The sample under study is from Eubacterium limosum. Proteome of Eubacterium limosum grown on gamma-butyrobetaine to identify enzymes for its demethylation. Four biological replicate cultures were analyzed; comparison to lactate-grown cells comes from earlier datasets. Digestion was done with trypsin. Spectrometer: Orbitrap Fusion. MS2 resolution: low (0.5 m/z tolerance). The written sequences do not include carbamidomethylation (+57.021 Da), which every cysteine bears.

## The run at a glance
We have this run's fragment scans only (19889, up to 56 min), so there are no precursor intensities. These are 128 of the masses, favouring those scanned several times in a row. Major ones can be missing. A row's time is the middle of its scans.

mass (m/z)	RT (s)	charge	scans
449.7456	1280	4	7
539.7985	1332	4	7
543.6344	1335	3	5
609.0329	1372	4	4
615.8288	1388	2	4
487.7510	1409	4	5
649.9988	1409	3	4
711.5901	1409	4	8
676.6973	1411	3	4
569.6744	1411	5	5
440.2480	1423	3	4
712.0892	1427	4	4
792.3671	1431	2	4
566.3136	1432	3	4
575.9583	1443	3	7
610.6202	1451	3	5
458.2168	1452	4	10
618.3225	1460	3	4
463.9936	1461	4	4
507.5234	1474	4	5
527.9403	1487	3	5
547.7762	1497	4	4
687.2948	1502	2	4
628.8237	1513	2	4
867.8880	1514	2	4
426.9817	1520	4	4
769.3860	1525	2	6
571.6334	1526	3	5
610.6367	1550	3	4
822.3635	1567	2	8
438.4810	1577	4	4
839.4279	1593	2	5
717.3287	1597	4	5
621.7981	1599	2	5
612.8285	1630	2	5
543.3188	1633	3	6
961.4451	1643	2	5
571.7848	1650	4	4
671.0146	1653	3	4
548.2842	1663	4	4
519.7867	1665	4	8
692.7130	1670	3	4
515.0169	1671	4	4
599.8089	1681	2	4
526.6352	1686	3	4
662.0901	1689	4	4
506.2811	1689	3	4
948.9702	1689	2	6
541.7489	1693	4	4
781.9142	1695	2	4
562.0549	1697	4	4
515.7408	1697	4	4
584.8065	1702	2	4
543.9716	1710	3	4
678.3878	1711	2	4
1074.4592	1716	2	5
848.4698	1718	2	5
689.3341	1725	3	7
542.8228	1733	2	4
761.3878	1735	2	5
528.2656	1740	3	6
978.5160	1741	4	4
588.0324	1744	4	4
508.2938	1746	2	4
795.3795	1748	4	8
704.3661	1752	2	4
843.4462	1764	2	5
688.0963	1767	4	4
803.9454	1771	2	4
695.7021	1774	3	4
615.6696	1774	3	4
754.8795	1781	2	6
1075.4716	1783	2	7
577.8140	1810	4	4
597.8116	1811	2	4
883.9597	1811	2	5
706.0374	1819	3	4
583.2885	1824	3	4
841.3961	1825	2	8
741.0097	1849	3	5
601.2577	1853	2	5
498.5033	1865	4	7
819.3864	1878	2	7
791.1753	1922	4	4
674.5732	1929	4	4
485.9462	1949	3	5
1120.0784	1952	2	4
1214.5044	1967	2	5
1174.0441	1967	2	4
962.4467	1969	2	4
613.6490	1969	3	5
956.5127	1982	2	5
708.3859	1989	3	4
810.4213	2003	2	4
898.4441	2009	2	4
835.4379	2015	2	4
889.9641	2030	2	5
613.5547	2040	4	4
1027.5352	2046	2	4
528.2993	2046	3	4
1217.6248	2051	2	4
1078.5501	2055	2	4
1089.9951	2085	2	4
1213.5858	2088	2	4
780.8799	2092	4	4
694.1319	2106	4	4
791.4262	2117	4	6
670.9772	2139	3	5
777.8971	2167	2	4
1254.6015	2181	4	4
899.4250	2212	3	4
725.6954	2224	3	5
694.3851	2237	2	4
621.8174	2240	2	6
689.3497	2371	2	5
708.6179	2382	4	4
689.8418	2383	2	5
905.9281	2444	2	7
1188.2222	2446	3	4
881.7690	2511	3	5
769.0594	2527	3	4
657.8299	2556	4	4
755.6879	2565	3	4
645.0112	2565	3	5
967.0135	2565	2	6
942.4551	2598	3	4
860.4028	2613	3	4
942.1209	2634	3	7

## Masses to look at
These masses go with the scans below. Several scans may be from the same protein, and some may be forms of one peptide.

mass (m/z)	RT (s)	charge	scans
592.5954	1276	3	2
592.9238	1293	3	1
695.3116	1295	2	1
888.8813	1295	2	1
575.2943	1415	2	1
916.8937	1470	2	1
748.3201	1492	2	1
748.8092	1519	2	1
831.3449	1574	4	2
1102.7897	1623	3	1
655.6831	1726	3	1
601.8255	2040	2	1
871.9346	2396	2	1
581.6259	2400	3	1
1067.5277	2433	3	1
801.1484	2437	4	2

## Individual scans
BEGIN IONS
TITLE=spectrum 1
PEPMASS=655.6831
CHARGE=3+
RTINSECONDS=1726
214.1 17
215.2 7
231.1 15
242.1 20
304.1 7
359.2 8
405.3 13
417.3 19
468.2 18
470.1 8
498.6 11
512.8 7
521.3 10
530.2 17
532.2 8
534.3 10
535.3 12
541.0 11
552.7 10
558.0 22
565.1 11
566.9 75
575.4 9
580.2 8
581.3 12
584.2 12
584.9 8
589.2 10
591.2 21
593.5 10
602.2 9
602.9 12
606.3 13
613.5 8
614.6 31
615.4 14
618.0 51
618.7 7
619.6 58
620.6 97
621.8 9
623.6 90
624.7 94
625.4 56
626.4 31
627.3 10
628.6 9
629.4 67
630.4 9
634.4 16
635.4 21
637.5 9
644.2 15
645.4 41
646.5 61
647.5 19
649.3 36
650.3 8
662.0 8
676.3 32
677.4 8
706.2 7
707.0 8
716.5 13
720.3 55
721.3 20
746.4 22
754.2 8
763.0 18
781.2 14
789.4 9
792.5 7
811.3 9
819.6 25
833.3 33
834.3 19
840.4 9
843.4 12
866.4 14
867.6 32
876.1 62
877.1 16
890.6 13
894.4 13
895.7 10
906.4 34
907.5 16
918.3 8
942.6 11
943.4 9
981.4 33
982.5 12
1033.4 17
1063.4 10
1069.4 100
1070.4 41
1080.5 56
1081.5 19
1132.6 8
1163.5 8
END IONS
Matches:
#1 TIILITHNPELADETER (confidence 99%)
Explained peaks: [(304.1, "y2"), (405.3, "y3"), (417.3, "y7++"), (530.2, "y9++"), (534.3, "y4"), (566.9, "b10++"), (623.6, "b11++"), (649.3, "y5"), (650.3, "y5 iso1"), (706.2, "y12++"), (716.5, "b13++"), (720.3, "y6"), (721.3, "y6 iso1"), (763.0, "y13++"), (781.2, "b14++"), (792.5, "b7"), (819.6, "y14++"), (833.3, "y7"), (834.3, "y7 iso1"), (876.1, "y15++"), (906.4, "b8"), (907.5, "b8 iso1"), (1132.6, "b10")]

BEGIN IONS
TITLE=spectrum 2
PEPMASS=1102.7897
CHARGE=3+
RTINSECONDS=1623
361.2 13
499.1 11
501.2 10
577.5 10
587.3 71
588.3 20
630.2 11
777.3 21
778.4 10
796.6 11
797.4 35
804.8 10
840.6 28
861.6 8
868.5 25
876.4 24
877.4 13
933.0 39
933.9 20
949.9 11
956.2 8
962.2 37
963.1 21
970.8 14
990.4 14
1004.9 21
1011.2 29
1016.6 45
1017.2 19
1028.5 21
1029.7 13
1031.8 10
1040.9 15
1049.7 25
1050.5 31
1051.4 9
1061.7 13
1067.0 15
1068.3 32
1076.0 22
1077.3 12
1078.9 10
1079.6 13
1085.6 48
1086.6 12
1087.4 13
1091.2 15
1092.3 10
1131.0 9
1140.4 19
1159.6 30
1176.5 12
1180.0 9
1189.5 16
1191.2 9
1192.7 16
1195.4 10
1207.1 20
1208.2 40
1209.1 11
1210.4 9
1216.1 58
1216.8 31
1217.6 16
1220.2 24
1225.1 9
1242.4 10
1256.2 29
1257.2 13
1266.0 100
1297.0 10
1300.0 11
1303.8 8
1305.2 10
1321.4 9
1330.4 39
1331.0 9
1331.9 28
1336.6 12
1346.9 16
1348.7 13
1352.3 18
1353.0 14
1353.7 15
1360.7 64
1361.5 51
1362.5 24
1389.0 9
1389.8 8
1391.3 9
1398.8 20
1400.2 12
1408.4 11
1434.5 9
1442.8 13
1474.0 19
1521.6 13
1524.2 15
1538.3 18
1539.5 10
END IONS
Matches:
#1 MEYSHEVNSMCCVASNANHGCAPIPEEGR (confidence 99%)
Explained peaks: [(361.2, "y3"), (587.3, "y5"), (588.3, "y5 iso1"), (777.3, "b6"), (778.4, "b6 iso1"), (797.4, "y7"), (804.8, "y15++"), (840.6, "y16++"), (868.5, "y8"), (876.4, "b7"), (877.4, "b7 iso1"), (933.0, "y25+++"), (990.4, "b8"), (1028.5, "y9"), (1085.6, "y10"), (1086.6, "y10 iso1"), (1140.4, "b20++"), (1216.1, "y22++"), (1220.2, "b21++"), (1266.0, "y23++"), (1330.4, "y24++"), (1336.6, "y12"), (1360.7, "b24++"), (1398.8, "y25++"), (1400.2, "b25-H2O++"), (1521.6, "y14"), (1538.3, "b27++")]

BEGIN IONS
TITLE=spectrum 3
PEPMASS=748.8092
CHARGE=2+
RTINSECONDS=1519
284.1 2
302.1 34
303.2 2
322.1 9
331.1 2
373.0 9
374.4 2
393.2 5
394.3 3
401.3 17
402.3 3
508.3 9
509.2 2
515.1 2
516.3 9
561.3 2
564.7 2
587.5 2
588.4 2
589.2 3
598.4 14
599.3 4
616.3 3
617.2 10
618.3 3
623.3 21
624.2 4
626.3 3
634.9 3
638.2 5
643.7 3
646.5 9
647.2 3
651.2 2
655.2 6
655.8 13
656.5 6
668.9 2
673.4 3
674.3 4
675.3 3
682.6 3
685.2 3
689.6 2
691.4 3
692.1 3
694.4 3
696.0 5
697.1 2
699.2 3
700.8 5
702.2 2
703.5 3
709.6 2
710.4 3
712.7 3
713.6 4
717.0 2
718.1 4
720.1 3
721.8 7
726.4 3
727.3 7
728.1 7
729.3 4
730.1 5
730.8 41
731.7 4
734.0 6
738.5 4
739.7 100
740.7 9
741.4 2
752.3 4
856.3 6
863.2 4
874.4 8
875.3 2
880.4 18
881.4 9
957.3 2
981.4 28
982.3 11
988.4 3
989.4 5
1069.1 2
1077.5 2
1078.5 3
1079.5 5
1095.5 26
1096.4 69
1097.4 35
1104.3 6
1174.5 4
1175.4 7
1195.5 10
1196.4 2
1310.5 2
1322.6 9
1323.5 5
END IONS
Matches:
#1 DADVN[+0.9840]TQEDDAFR (confidence 98%)
Explained peaks: [(284.1, "b3-H2O"), (302.1, "b3"), (322.1, "y2"), (393.2, "y3"), (401.3, "b4"), (402.3, "b4 iso1"), (508.3, "y4"), (509.2, "y4 iso1"), (516.3, "b5"), (598.4, "y10++"), (617.2, "b6"), (618.3, "b6 iso1"), (623.3, "y5"), (624.2, "y5 iso1"), (655.8, "y11++"), (727.3, "b7-H2O"), (739.7, "precursor-H2O++"), (752.3, "y6"), (856.3, "b8-H2O"), (874.4, "b8"), (875.3, "b8 iso1"), (880.4, "y7"), (881.4, "y7 iso1"), (981.4, "y8"), (982.3, "y8 iso1"), (989.4, "b9"), (1078.5, "y9-H2O"), (1079.5, "y9-NH3"), (1096.4, "y9"), (1097.4, "y9 iso1"), (1104.3, "b10"), (1175.4, "b11"), (1195.5, "y10"), (1196.4, "y10 iso1"), (1310.5, "y11"), (1322.6, "b12"), (1323.5, "b12 iso1")]

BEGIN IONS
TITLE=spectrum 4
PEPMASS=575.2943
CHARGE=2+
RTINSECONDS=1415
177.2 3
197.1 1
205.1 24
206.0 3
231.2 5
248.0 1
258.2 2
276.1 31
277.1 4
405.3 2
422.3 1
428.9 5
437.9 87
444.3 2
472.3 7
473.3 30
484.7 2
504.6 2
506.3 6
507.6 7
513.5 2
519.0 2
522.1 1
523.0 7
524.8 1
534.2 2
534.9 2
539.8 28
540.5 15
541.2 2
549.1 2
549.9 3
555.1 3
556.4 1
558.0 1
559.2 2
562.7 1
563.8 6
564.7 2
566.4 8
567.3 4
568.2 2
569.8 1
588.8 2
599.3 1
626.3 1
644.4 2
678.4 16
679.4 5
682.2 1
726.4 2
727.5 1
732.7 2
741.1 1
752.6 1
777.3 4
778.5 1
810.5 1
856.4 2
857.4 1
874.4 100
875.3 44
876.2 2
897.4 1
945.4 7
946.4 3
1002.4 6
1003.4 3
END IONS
Matches:
#1 FGAPVTATEEK (confidence 99%)
Explained peaks: [(177.2, "a2"), (205.1, "b2"), (276.1, "y2 or b3"), (437.9, "y8++"), (472.3, "b5"), (473.3, "y9++"), (506.3, "y4"), (566.4, "precursor-H2O++"), (644.4, "b7"), (678.4, "y6"), (679.4, "y6 iso1"), (777.3, "y7"), (778.5, "y7 iso1"), (874.4, "y8"), (875.3, "y8 iso1"), (945.4, "y9"), (946.4, "y9 iso1"), (1002.4, "y10"), (1003.4, "b10")]

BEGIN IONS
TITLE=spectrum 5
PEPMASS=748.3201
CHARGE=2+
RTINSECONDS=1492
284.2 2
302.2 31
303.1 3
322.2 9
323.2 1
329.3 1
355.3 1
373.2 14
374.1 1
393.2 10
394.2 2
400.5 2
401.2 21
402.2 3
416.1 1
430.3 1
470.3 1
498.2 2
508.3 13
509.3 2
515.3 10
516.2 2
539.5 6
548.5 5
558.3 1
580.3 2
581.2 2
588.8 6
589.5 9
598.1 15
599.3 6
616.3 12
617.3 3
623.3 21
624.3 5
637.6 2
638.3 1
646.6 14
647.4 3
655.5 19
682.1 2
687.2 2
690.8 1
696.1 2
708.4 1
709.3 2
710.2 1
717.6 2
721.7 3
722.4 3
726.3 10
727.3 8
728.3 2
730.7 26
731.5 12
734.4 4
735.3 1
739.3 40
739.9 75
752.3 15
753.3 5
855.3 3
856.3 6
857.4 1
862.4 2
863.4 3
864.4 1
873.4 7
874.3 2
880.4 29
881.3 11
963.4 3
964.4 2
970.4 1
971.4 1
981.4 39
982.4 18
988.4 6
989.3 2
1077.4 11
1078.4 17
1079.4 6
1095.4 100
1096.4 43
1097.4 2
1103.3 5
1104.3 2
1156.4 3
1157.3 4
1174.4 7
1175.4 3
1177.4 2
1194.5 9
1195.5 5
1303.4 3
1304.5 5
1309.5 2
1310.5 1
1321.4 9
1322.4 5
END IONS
Relative to scan 3, the neutral mass is about 0.98 Da lighter. Shared peaks include that scan's y3, y4, y5, y6, y7, y8, y10++ and y11++.
Matches:
#1 DADVNTQEDDAFR (confidence 99%)
Explained peaks: [(302.2, "b3"), (322.2, "y2"), (373.2, "a4"), (393.2, "y3"), (394.2, "y3 iso1"), (401.2, "b4"), (402.2, "b4 iso1"), (498.2, "b5-NH3"), (508.3, "y4"), (509.3, "y4 iso1"), (515.3, "b5"), (516.2, "b5 iso1"), (548.5, "y9++"), (598.1, "y10++"), (616.3, "b6"), (617.3, "b6 iso1"), (623.3, "y5"), (624.3, "y5 iso1"), (646.6, "y11-H2O++"), (655.5, "y11++"), (726.3, "b7-H2O"), (734.4, "y6-H2O"), (739.3, "precursor-H2O++"), (752.3, "y6"), (753.3, "y6 iso1"), (855.3, "b8-H2O"), (856.3, "b8-NH3"), (857.4, "b8-NH3 iso1"), (862.4, "y7-H2O"), (863.4, "y7-NH3"), (864.4, "y7-NH3 iso1"), (873.4, "b8"), (874.3, "b8 iso1"), (880.4, "y7"), (881.3, "y7 iso1"), (963.4, "y8-H2O"), (981.4, "y8"), (982.4, "y8 iso1"), (988.4, "b9"), (989.3, "b9 iso1"), (1077.4, "y9-H2O"), (1078.4, "y9-NH3"), (1079.4, "y9-NH3 iso1"), (1095.4, "y9"), (1096.4, "y9 iso1"), (1103.3, "b10"), (1104.3, "b10 iso1"), (1174.4, "b11"), (1175.4, "b11 iso1"), (1194.5, "y10"), (1195.5, "y10 iso1"), (1303.4, "b12-H2O"), (1304.5, "b12-NH3"), (1321.4, "b12"), (1322.4, "b12 iso1")]

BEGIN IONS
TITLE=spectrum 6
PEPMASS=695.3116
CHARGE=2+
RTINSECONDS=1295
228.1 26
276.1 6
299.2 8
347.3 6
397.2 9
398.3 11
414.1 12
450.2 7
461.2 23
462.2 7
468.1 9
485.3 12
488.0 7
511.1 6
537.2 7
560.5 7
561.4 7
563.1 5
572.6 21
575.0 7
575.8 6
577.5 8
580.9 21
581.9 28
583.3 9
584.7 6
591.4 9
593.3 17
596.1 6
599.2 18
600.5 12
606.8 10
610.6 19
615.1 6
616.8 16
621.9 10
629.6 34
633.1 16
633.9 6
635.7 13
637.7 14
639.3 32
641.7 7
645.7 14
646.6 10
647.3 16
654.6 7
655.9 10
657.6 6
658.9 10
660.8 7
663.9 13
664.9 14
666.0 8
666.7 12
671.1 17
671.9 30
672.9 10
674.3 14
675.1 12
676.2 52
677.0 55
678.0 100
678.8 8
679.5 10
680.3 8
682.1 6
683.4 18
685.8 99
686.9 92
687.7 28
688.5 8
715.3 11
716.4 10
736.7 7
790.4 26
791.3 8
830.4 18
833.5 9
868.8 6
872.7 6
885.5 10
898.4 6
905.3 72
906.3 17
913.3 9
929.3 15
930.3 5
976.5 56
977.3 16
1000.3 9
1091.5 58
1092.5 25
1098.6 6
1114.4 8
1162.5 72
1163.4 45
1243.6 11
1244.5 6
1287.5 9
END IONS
Matches:
#1 LNADADDDVNAEK (confidence 99%)
Explained peaks: [(228.1, "b2"), (276.1, "y2"), (299.2, "b3"), (347.3, "y3"), (397.2, "b4-NH3"), (414.1, "b4"), (461.2, "y4"), (462.2, "y4 iso1"), (485.3, "b5"), (581.9, "y11++"), (639.3, "y12++"), (685.8, "precursor-H2O++"), (715.3, "b7"), (790.4, "y7"), (791.3, "y7 iso1"), (830.4, "b8"), (905.3, "y8"), (906.3, "y8 iso1"), (929.3, "b9"), (930.3, "b9 iso1"), (976.5, "y9"), (977.3, "y9 iso1"), (1091.5, "y10"), (1092.5, "y10 iso1"), (1114.4, "b11"), (1162.5, "y11"), (1163.4, "y11 iso1"), (1243.6, "b12"), (1244.5, "b12 iso1")]

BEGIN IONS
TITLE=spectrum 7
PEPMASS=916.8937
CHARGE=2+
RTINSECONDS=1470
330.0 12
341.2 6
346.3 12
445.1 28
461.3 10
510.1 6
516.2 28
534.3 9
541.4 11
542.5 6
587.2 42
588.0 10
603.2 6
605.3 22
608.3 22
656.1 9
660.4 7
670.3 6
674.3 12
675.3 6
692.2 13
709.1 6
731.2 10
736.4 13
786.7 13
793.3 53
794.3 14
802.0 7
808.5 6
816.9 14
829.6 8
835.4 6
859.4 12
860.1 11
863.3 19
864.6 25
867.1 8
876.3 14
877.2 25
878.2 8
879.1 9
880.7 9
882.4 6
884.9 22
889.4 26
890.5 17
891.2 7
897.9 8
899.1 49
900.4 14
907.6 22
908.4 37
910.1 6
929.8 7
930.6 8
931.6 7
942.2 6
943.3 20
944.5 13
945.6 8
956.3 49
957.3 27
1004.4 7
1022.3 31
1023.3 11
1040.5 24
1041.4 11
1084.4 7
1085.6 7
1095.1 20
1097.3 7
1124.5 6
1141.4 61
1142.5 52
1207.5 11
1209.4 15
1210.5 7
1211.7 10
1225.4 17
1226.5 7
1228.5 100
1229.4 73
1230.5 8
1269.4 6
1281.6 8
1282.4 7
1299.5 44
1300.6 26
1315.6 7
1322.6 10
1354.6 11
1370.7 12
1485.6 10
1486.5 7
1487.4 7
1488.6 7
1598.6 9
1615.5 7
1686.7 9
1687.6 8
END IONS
Matches:
#1 EAM[+15.9949]DAASGQYGQFDGAAK (confidence 99%)
Explained peaks: [(330.0, "b3-H2O"), (445.1, "b4-H2O"), (461.3, "y5"), (516.2, "b5-H2O"), (587.2, "b6-H2O"), (605.3, "b6"), (608.3, "y6"), (674.3, "b7-H2O"), (675.3, "b7-H2O iso1"), (692.2, "b7"), (731.2, "b8-H2O"), (736.4, "y7"), (793.3, "y8"), (794.3, "y8 iso1"), (816.9, "y16++"), (877.2, "b9"), (878.2, "b9 iso1"), (956.3, "y9"), (957.3, "y9 iso1"), (1022.3, "b10-H2O"), (1084.4, "y10"), (1097.3, "b11"), (1124.5, "y11-NH3"), (1141.4, "y11"), (1142.5, "y11 iso1"), (1225.4, "b12"), (1226.5, "b12 iso1"), (1228.5, "y12"), (1229.4, "y12 iso1"), (1281.6, "y13-H2O"), (1299.5, "y13"), (1300.6, "y13 iso1"), (1370.7, "y14"), (1485.6, "y15"), (1486.5, "y15 iso1"), (1487.4, "b14"), (1488.6, "b14 iso1"), (1598.6, "b16-NH3"), (1686.7, "b17"), (1687.6, "b17 iso1")]

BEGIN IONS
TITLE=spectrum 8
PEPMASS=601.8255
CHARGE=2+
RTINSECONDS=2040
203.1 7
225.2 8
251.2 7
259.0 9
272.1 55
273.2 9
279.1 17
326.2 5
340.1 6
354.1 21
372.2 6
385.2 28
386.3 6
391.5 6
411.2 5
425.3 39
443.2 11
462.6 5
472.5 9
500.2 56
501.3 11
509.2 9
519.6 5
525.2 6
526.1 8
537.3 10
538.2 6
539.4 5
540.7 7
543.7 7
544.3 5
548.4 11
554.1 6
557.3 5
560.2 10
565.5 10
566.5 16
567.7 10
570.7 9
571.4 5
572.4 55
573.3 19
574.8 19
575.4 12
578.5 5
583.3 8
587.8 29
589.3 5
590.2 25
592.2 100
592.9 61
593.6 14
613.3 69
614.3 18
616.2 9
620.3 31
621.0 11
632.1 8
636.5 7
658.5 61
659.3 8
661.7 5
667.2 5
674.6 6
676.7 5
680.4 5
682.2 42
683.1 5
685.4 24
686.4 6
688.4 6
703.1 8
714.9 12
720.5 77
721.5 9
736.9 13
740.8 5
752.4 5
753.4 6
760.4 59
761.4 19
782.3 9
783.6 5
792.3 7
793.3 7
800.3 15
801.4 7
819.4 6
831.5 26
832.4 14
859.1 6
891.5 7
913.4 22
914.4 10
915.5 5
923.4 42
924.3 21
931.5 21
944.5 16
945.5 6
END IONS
Matches:
#1 EEIAFLDIPR (confidence 99%)
Explained peaks: [(259.0, "b2"), (272.1, "y2"), (354.1, "b3-H2O"), (372.2, "b3"), (385.2, "y3"), (386.3, "y3 iso1"), (425.3, "b4-H2O"), (443.2, "b4"), (500.2, "y4"), (501.3, "y4 iso1"), (537.3, "y9++"), (590.2, "b5"), (592.9, "precursor-H2O++"), (613.3, "y5"), (614.3, "y5 iso1"), (685.4, "b6-H2O"), (686.4, "b6-H2O iso1"), (760.4, "y6"), (761.4, "y6 iso1"), (800.3, "b7-H2O"), (801.4, "b7-H2O iso1"), (831.5, "y7"), (832.4, "y7 iso1"), (913.4, "b8-H2O"), (914.4, "b8-H2O iso1"), (931.5, "b8"), (944.5, "y8"), (945.5, "y8 iso1")]

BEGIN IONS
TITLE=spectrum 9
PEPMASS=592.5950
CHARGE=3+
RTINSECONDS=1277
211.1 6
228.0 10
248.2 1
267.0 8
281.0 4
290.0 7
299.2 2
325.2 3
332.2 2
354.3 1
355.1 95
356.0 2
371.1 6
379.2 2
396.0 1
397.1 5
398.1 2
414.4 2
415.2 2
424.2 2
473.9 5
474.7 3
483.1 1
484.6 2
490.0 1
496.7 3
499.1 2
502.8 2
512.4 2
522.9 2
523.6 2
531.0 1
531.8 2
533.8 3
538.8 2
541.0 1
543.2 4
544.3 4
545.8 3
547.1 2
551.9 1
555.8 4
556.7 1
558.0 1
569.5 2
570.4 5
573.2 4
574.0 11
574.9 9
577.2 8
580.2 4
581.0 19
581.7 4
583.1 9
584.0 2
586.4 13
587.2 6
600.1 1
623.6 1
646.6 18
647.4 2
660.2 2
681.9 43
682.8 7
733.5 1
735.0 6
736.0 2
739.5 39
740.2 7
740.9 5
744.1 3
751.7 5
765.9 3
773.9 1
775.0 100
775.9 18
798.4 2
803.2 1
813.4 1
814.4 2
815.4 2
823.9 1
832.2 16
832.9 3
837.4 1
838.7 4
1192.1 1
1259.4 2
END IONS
Against scan 6, the neutral mass is about 386.15 Da heavier. The peaks in common include scan 6's b2. Shifted by that mass, divided by the ion's charge: scan 6's y11++ to 775.0 (y14++ here), y12++ to 832.2 (y15++ here).
Matches:
#1 LNADADDDVNAEKDDR (confidence 99%)
Explained peaks: [(211.1, "b2-NH3"), (228.0, "b2"), (267.0, "y4++"), (290.0, "y2"), (397.1, "b4-NH3"), (473.9, "y8++"), (583.1, "b6-NH3"), (584.0, "b6-NH3 iso1"), (646.6, "y11++"), (681.9, "y12++"), (739.5, "y13++"), (744.1, "b14++"), (775.0, "y14++"), (832.2, "y15++")]

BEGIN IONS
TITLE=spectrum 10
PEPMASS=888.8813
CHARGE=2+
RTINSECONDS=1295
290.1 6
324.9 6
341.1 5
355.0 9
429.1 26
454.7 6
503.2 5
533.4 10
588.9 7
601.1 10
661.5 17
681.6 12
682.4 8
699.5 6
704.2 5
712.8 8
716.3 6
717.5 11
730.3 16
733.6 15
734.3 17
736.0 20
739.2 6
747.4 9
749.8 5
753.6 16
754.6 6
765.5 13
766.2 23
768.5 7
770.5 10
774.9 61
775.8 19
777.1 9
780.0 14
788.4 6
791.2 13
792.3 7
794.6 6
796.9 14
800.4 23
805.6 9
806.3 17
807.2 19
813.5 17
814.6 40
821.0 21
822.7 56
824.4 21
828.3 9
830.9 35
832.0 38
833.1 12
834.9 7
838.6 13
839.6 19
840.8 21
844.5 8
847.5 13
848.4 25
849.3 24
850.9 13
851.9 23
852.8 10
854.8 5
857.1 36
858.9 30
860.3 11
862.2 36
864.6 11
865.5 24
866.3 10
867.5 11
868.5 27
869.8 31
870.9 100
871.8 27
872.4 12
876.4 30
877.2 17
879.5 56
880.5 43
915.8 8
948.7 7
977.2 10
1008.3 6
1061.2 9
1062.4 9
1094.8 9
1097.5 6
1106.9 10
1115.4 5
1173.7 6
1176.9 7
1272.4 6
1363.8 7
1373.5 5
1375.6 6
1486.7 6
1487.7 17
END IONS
Matches:
#1 LN[+0.9840]ADADDDVNAEKDDR (confidence 95%)
Explained peaks: [(290.1, "y2"), (533.4, "y4"), (588.9, "y10++"), (601.1, "b6"), (733.6, "y6"), (774.9, "y14++"), (847.5, "y7"), (879.5, "precursor-H2O++"), (1097.5, "b11-H2O"), (1115.4, "b11"), (1487.7, "b14")]

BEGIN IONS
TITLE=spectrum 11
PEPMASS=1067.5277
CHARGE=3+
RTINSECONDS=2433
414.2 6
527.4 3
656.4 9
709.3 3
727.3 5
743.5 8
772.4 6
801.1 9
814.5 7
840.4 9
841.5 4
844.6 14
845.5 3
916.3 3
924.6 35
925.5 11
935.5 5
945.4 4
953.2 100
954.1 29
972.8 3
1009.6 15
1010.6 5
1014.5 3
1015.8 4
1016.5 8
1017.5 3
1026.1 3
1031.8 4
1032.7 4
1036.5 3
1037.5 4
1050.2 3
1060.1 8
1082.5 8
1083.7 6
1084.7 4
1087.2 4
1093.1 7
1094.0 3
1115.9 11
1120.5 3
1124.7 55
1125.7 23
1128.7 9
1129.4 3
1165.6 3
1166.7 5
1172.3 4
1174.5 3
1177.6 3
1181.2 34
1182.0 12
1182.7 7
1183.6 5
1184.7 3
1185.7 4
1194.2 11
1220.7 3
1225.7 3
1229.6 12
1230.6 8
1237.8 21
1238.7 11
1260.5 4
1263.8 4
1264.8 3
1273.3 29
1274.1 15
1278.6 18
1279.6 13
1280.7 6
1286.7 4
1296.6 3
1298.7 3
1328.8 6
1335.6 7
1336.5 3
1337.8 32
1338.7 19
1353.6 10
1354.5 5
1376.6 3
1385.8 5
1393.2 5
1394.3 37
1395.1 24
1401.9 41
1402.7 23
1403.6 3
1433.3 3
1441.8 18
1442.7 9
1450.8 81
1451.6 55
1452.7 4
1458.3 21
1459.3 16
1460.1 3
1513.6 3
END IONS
Matches:
#1 DGIIQEALIETIGCSGMTHSAAMASEILPGK (confidence 99%)
Explained peaks: [(414.2, "y4"), (656.4, "y6 or b6"), (727.3, "b7"), (743.5, "y7"), (772.4, "y15++"), (801.1, "y16++ or b15++"), (814.5, "y8"), (840.4, "b8"), (841.5, "b8 iso1"), (844.6, "y17++"), (924.6, "y18++"), (953.2, "y19++"), (1009.6, "y20++"), (1016.5, "y10"), (1017.5, "y10 iso1"), (1060.1, "y21++"), (1082.5, "b10"), (1093.1, "b21++"), (1124.7, "y22++"), (1128.7, "b22++"), (1165.6, "b11-H2O"), (1174.5, "y12"), (1181.2, "y23++"), (1194.2, "b23++"), (1229.6, "b24++"), (1237.8, "y24++"), (1273.3, "b25++ or y25++"), (1278.6, "b12-H2O"), (1279.6, "b12-H2O iso1"), (1296.6, "b12"), (1337.8, "y26++ or b26++"), (1353.6, "b13"), (1354.5, "b13 iso1"), (1394.3, "b27++"), (1401.9, "y27++"), (1441.8, "b28-H2O++"), (1450.8, "b28++"), (1458.3, "y28++"), (1513.6, "b14")]

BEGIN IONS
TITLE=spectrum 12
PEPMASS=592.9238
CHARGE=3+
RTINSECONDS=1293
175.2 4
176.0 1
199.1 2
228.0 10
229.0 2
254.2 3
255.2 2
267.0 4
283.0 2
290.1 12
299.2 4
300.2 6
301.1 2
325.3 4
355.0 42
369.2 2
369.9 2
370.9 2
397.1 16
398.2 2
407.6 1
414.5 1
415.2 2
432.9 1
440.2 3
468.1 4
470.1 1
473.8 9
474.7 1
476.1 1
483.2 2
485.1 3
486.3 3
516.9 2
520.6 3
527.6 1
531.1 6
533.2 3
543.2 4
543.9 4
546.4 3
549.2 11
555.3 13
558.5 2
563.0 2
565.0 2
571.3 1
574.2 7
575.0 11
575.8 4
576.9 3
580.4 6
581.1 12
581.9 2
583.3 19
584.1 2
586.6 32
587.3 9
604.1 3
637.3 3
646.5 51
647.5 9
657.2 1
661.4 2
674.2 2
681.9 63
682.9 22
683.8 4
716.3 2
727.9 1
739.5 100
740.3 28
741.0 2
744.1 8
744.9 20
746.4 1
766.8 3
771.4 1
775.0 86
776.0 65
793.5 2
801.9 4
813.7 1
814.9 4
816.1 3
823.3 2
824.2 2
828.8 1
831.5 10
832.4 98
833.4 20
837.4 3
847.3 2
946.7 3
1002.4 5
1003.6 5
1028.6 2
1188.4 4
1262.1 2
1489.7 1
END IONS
The same neutral mass as scan 10, in a different charge state and at about the same time. Shared peaks include scan 10's y2, y4, y7 and y14++.
Matches:
#1 LN[+0.9840]ADADDDVNAEKDDR (confidence 95%)
Explained peaks: [(175.2, "y1"), (290.1, "y2"), (300.2, "b3"), (397.1, "b4-H2O"), (415.2, "b4"), (468.1, "b5-H2O"), (473.8, "y8++"), (533.2, "y4"), (549.2, "b11-H2O++ or y15-H2O+++"), (555.3, "y15+++"), (558.5, "b11++"), (583.3, "b6-H2O"), (584.1, "b6-H2O iso1"), (587.3, "precursor-H2O+++"), (646.5, "y11++"), (681.9, "y12++"), (739.5, "y13++"), (744.1, "b14++"), (775.0, "y14++"), (801.9, "b15++"), (831.5, "b8"), (832.4, "y15++"), (847.3, "y7"), (946.7, "y8")]

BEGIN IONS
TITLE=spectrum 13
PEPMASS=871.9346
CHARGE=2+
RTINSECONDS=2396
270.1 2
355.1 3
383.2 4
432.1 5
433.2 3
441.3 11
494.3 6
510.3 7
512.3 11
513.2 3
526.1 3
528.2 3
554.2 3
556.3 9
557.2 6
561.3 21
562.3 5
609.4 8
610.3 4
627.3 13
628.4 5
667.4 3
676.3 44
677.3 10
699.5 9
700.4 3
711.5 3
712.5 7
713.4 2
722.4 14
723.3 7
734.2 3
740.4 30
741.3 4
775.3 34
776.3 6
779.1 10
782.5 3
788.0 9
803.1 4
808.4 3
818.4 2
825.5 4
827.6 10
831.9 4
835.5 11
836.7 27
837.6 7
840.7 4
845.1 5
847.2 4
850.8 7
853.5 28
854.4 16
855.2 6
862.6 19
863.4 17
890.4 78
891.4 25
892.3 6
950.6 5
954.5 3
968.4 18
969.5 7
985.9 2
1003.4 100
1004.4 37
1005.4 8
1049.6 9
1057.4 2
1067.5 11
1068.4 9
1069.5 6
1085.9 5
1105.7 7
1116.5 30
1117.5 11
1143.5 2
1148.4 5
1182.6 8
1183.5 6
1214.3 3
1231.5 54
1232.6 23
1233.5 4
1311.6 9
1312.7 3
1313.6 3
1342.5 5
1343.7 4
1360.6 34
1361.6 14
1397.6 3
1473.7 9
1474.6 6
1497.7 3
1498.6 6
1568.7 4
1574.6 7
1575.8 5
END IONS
Matches:
#1 APTLEDILDVDEWAR (confidence 99%)
Explained peaks: [(270.1, "b3"), (355.1, "a4"), (383.2, "b4"), (432.1, "y3"), (494.3, "b5-H2O"), (512.3, "b5"), (513.2, "b5 iso1"), (561.3, "y4"), (562.3, "y4 iso1"), (609.4, "b6-H2O"), (627.3, "b6"), (628.4, "b6 iso1"), (676.3, "y5"), (677.3, "y5 iso1"), (722.4, "b7-H2O"), (723.3, "b7-H2O iso1"), (740.4, "b7"), (741.3, "b7 iso1"), (775.3, "y6"), (776.3, "y6 iso1"), (779.1, "y13-H2O++"), (788.0, "y13++"), (835.5, "b8-H2O"), (853.5, "b8"), (854.4, "b8 iso1"), (890.4, "y7"), (891.4, "y7 iso1"), (968.4, "b9"), (969.5, "b9 iso1"), (1003.4, "y8"), (1004.4, "y8 iso1"), (1049.6, "b10-H2O"), (1067.5, "b10"), (1068.4, "b10 iso1"), (1116.5, "y9"), (1117.5, "y9 iso1"), (1182.6, "b11"), (1183.5, "b11 iso1"), (1231.5, "y10"), (1232.6, "y10 iso1"), (1311.6, "b12"), (1312.7, "b12 iso1"), (1360.6, "y11"), (1361.6, "y11 iso1"), (1473.7, "y12"), (1474.6, "y12 iso1"), (1497.7, "b13"), (1568.7, "b14")]

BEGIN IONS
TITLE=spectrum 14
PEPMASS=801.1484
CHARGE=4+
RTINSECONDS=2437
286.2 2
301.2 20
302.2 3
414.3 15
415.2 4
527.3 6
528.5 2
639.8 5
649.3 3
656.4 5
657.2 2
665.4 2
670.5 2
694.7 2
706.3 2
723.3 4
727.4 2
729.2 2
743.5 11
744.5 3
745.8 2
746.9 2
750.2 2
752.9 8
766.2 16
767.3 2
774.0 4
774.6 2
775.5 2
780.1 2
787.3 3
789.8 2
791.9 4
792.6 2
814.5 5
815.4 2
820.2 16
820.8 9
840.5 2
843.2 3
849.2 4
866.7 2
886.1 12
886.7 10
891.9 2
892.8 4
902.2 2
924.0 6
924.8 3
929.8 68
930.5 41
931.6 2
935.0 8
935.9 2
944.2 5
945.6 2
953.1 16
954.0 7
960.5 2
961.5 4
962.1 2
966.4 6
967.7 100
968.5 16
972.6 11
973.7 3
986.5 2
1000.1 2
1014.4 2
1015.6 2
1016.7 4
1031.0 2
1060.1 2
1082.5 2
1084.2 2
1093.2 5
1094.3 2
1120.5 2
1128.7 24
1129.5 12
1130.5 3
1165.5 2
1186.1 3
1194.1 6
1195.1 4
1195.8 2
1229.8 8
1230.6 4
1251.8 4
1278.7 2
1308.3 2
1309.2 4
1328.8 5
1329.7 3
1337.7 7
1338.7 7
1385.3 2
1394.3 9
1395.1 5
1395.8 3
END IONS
Matches:
#1 DGIIQEALIETIGCSGMTHSAAMASEILPGK with an M+1 precursor (confidence 99%)
Explained peaks: [(286.2, "b3"), (301.2, "y3"), (414.3, "y4"), (415.2, "y4 iso1"), (727.4, "b7"), (743.5, "y7"), (744.5, "y7 iso1"), (814.5, "y8"), (815.4, "y8 iso1"), (886.1, "b17-H2O++"), (935.0, "y27+++"), (953.1, "y19++"), (972.6, "y28+++"), (1016.7, "y10"), (1060.1, "y21++"), (1093.2, "b21++"), (1128.7, "b22++"), (1194.1, "b23++"), (1229.8, "b24++"), (1394.3, "b27++")]

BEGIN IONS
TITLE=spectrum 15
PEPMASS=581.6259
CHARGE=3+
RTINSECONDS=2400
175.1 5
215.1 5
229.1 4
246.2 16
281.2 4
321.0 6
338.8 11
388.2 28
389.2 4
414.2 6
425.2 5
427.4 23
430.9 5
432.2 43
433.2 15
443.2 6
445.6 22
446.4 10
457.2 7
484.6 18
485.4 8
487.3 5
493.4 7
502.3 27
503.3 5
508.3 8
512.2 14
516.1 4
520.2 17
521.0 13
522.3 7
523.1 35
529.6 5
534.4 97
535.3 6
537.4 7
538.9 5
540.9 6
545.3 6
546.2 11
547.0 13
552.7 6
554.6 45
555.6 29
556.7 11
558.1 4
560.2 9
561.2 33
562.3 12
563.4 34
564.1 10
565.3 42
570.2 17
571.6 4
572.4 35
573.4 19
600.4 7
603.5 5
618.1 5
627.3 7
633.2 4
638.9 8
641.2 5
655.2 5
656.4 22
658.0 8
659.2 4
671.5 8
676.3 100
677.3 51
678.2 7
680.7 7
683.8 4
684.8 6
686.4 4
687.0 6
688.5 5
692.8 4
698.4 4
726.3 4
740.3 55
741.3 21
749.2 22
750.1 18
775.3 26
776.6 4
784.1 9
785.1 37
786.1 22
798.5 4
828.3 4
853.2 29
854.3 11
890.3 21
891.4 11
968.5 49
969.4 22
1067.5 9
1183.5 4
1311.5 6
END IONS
The same neutral mass as scan 13, in a different charge state and at about the same time. The peaks in common include scan 13's b9, b10, b12, y3, y4, y5, y6 and y7.
Matches:
#1 APTLEDILDVDEWAR (confidence 99%)
Explained peaks: [(175.1, "y1"), (246.2, "y2"), (338.8, "y5++"), (388.2, "y6++"), (414.2, "y3-H2O"), (427.4, "b8++"), (432.2, "y3"), (433.2, "y3 iso1"), (445.6, "y7++"), (484.6, "b9++"), (502.3, "y8++"), (512.2, "b5"), (534.4, "b10++"), (561.2, "y4"), (562.3, "y4 iso1"), (627.3, "b6"), (656.4, "b12++"), (676.3, "y5"), (677.3, "y5 iso1"), (680.7, "y11++"), (740.3, "b7"), (741.3, "b7 iso1"), (749.2, "b13++"), (775.3, "y6"), (785.1, "b14++"), (853.2, "b8"), (854.3, "b8 iso1"), (890.3, "y7"), (891.4, "y7 iso1"), (968.5, "b9"), (969.4, "b9 iso1"), (1067.5, "b10"), (1311.5, "b12")]

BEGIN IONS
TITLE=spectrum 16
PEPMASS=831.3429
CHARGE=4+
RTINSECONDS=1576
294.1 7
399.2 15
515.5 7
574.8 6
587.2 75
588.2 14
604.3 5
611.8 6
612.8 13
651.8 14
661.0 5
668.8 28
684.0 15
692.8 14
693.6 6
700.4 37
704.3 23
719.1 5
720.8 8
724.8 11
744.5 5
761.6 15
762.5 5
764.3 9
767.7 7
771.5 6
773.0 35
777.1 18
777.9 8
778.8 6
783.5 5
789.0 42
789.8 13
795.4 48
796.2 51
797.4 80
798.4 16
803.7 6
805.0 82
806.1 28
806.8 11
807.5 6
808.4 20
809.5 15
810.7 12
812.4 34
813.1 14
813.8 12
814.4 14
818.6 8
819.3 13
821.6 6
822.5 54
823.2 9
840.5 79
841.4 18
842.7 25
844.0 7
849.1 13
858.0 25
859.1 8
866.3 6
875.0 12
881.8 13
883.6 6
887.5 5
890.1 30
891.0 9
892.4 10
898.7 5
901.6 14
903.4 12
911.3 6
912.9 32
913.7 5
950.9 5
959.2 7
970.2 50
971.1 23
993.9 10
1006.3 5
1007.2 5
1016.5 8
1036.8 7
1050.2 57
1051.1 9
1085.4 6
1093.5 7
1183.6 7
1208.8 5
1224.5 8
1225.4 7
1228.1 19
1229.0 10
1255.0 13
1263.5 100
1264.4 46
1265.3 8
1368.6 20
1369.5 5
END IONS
Against scan 2, the neutral mass is about 16.00 Da heavier. Recurring here: scan 2's y5, y7, y10, y15++ and y16++. Shifted by that mass, divided by the ion's charge: that scan's b7 to 892.4, b8 to 1006.3, b21++ to 1228.1, b24++ to 1368.6.
Matches:
#1 M[+15.9949]EYSHEVNSMCCVASNANHGCAPIPEEGR (confidence 80%)
#2 MEYSHEVNSM[+15.9949]CCVASNANHGCAPIPEEGR (confidence 15%)
Explained peaks, assuming the first: [(294.1, "y5++"), (399.2, "y7++"), (587.2, "y5"), (588.2, "y5 iso1"), (611.8, "y11++"), (612.8, "b10++"), (668.8, "y12++"), (692.8, "b11++"), (700.4, "y6"), (704.3, "y13++"), (761.6, "y14++"), (773.0, "b12++ or y21+++"), (797.4, "y7"), (798.4, "y7 iso1"), (805.0, "y15++"), (819.3, "b21+++"), (822.5, "b13++"), (840.5, "y16++"), (858.0, "b14++"), (890.1, "y17++"), (892.4, "b7"), (901.6, "b15++"), (912.9, "b24+++"), (970.2, "y18++"), (993.9, "b17++"), (1006.3, "b8"), (1050.2, "y19++ or b28+++"), (1085.4, "y10"), (1093.5, "b9"), (1224.5, "b10"), (1225.4, "b10 iso1"), (1228.1, "b21++"), (1263.5, "b22++"), (1368.6, "b24++")]

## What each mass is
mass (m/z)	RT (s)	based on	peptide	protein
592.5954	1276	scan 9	LNADADDDVNAEKDDR	Uncharacterized protein (A0AAC9W3M5)
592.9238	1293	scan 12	LN[+0.9840]ADADDDVNAEKDDR	Uncharacterized protein (A0AAC9W3M5)
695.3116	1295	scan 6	LNADADDDVNAEK	Uncharacterized protein (A0AAC9W3M5)
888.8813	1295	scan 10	LN[+0.9840]ADADDDVNAEKDDR	Uncharacterized protein (A0AAC9W3M5)
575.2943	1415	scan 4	FGAPVTATEEK	Uncharacterized protein (A0AAC9W3M5)
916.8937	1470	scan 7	EAM[+15.9949]DAASGQYGQFDGAAK	NifU homolog involved in Fe-S cluster formation (A0AAC9W3I2)
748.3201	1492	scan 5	DADVNTQEDDAFR	Uncharacterized protein (A0AAC9W3M5)
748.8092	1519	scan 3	DADVN[+0.9840]TQEDDAFR	Uncharacterized protein (A0AAC9W3M5)
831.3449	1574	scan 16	M[+15.9949]EYSHEVNSMCCVASNANHGCAPIPEEGR (site uncertain)	NifU homolog involved in Fe-S cluster formation (A0AAC9W3I2)
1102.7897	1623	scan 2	MEYSHEVNSMCCVASNANHGCAPIPEEGR	NifU homolog involved in Fe-S cluster formation (A0AAC9W3I2)
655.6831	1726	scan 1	TIILITHNPELADETER	ABC transporter ATP-binding protein (A0AAC9QVK0)
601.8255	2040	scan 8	EEIAFLDIPR	dxr
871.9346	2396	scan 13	APTLEDILDVDEWAR	dxr
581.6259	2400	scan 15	APTLEDILDVDEWAR	dxr
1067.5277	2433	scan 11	DGIIQEALIETIGCSGMTHSAAMASEILPGK	NifU homolog involved in Fe-S cluster formation (A0AAC9W3I2)
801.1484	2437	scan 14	DGIIQEALIETIGCSGMTHSAAMASEILPGK with an M+1 precursor	NifU homolog involved in Fe-S cluster formation (A0AAC9W3I2)

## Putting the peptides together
- Scans 2, 7, 11, 14 and 16: 3 peptides of NifU homolog involved in Fe-S cluster formation (B2M23_11430, A0AAC9W3I2). These scans cover residues 1-29, 64-94 and 206-223 of its 230 residues.
- Scans 3, 4, 5, 6, 9, 10 and 12: 4 peptides of Uncharacterized protein (B2M23_15380, A0AAC9W3M5). These scans cover residues 31-54 and 79-94 of its 103 residues.
- Scans 8, 13 and 15: 2 peptides of 1-deoxy-D-xylulose 5-phosphate reductoisomerase (dxr, A0AAC9W466). These scans cover residues 339-348 and 362-376 of its 382 residues.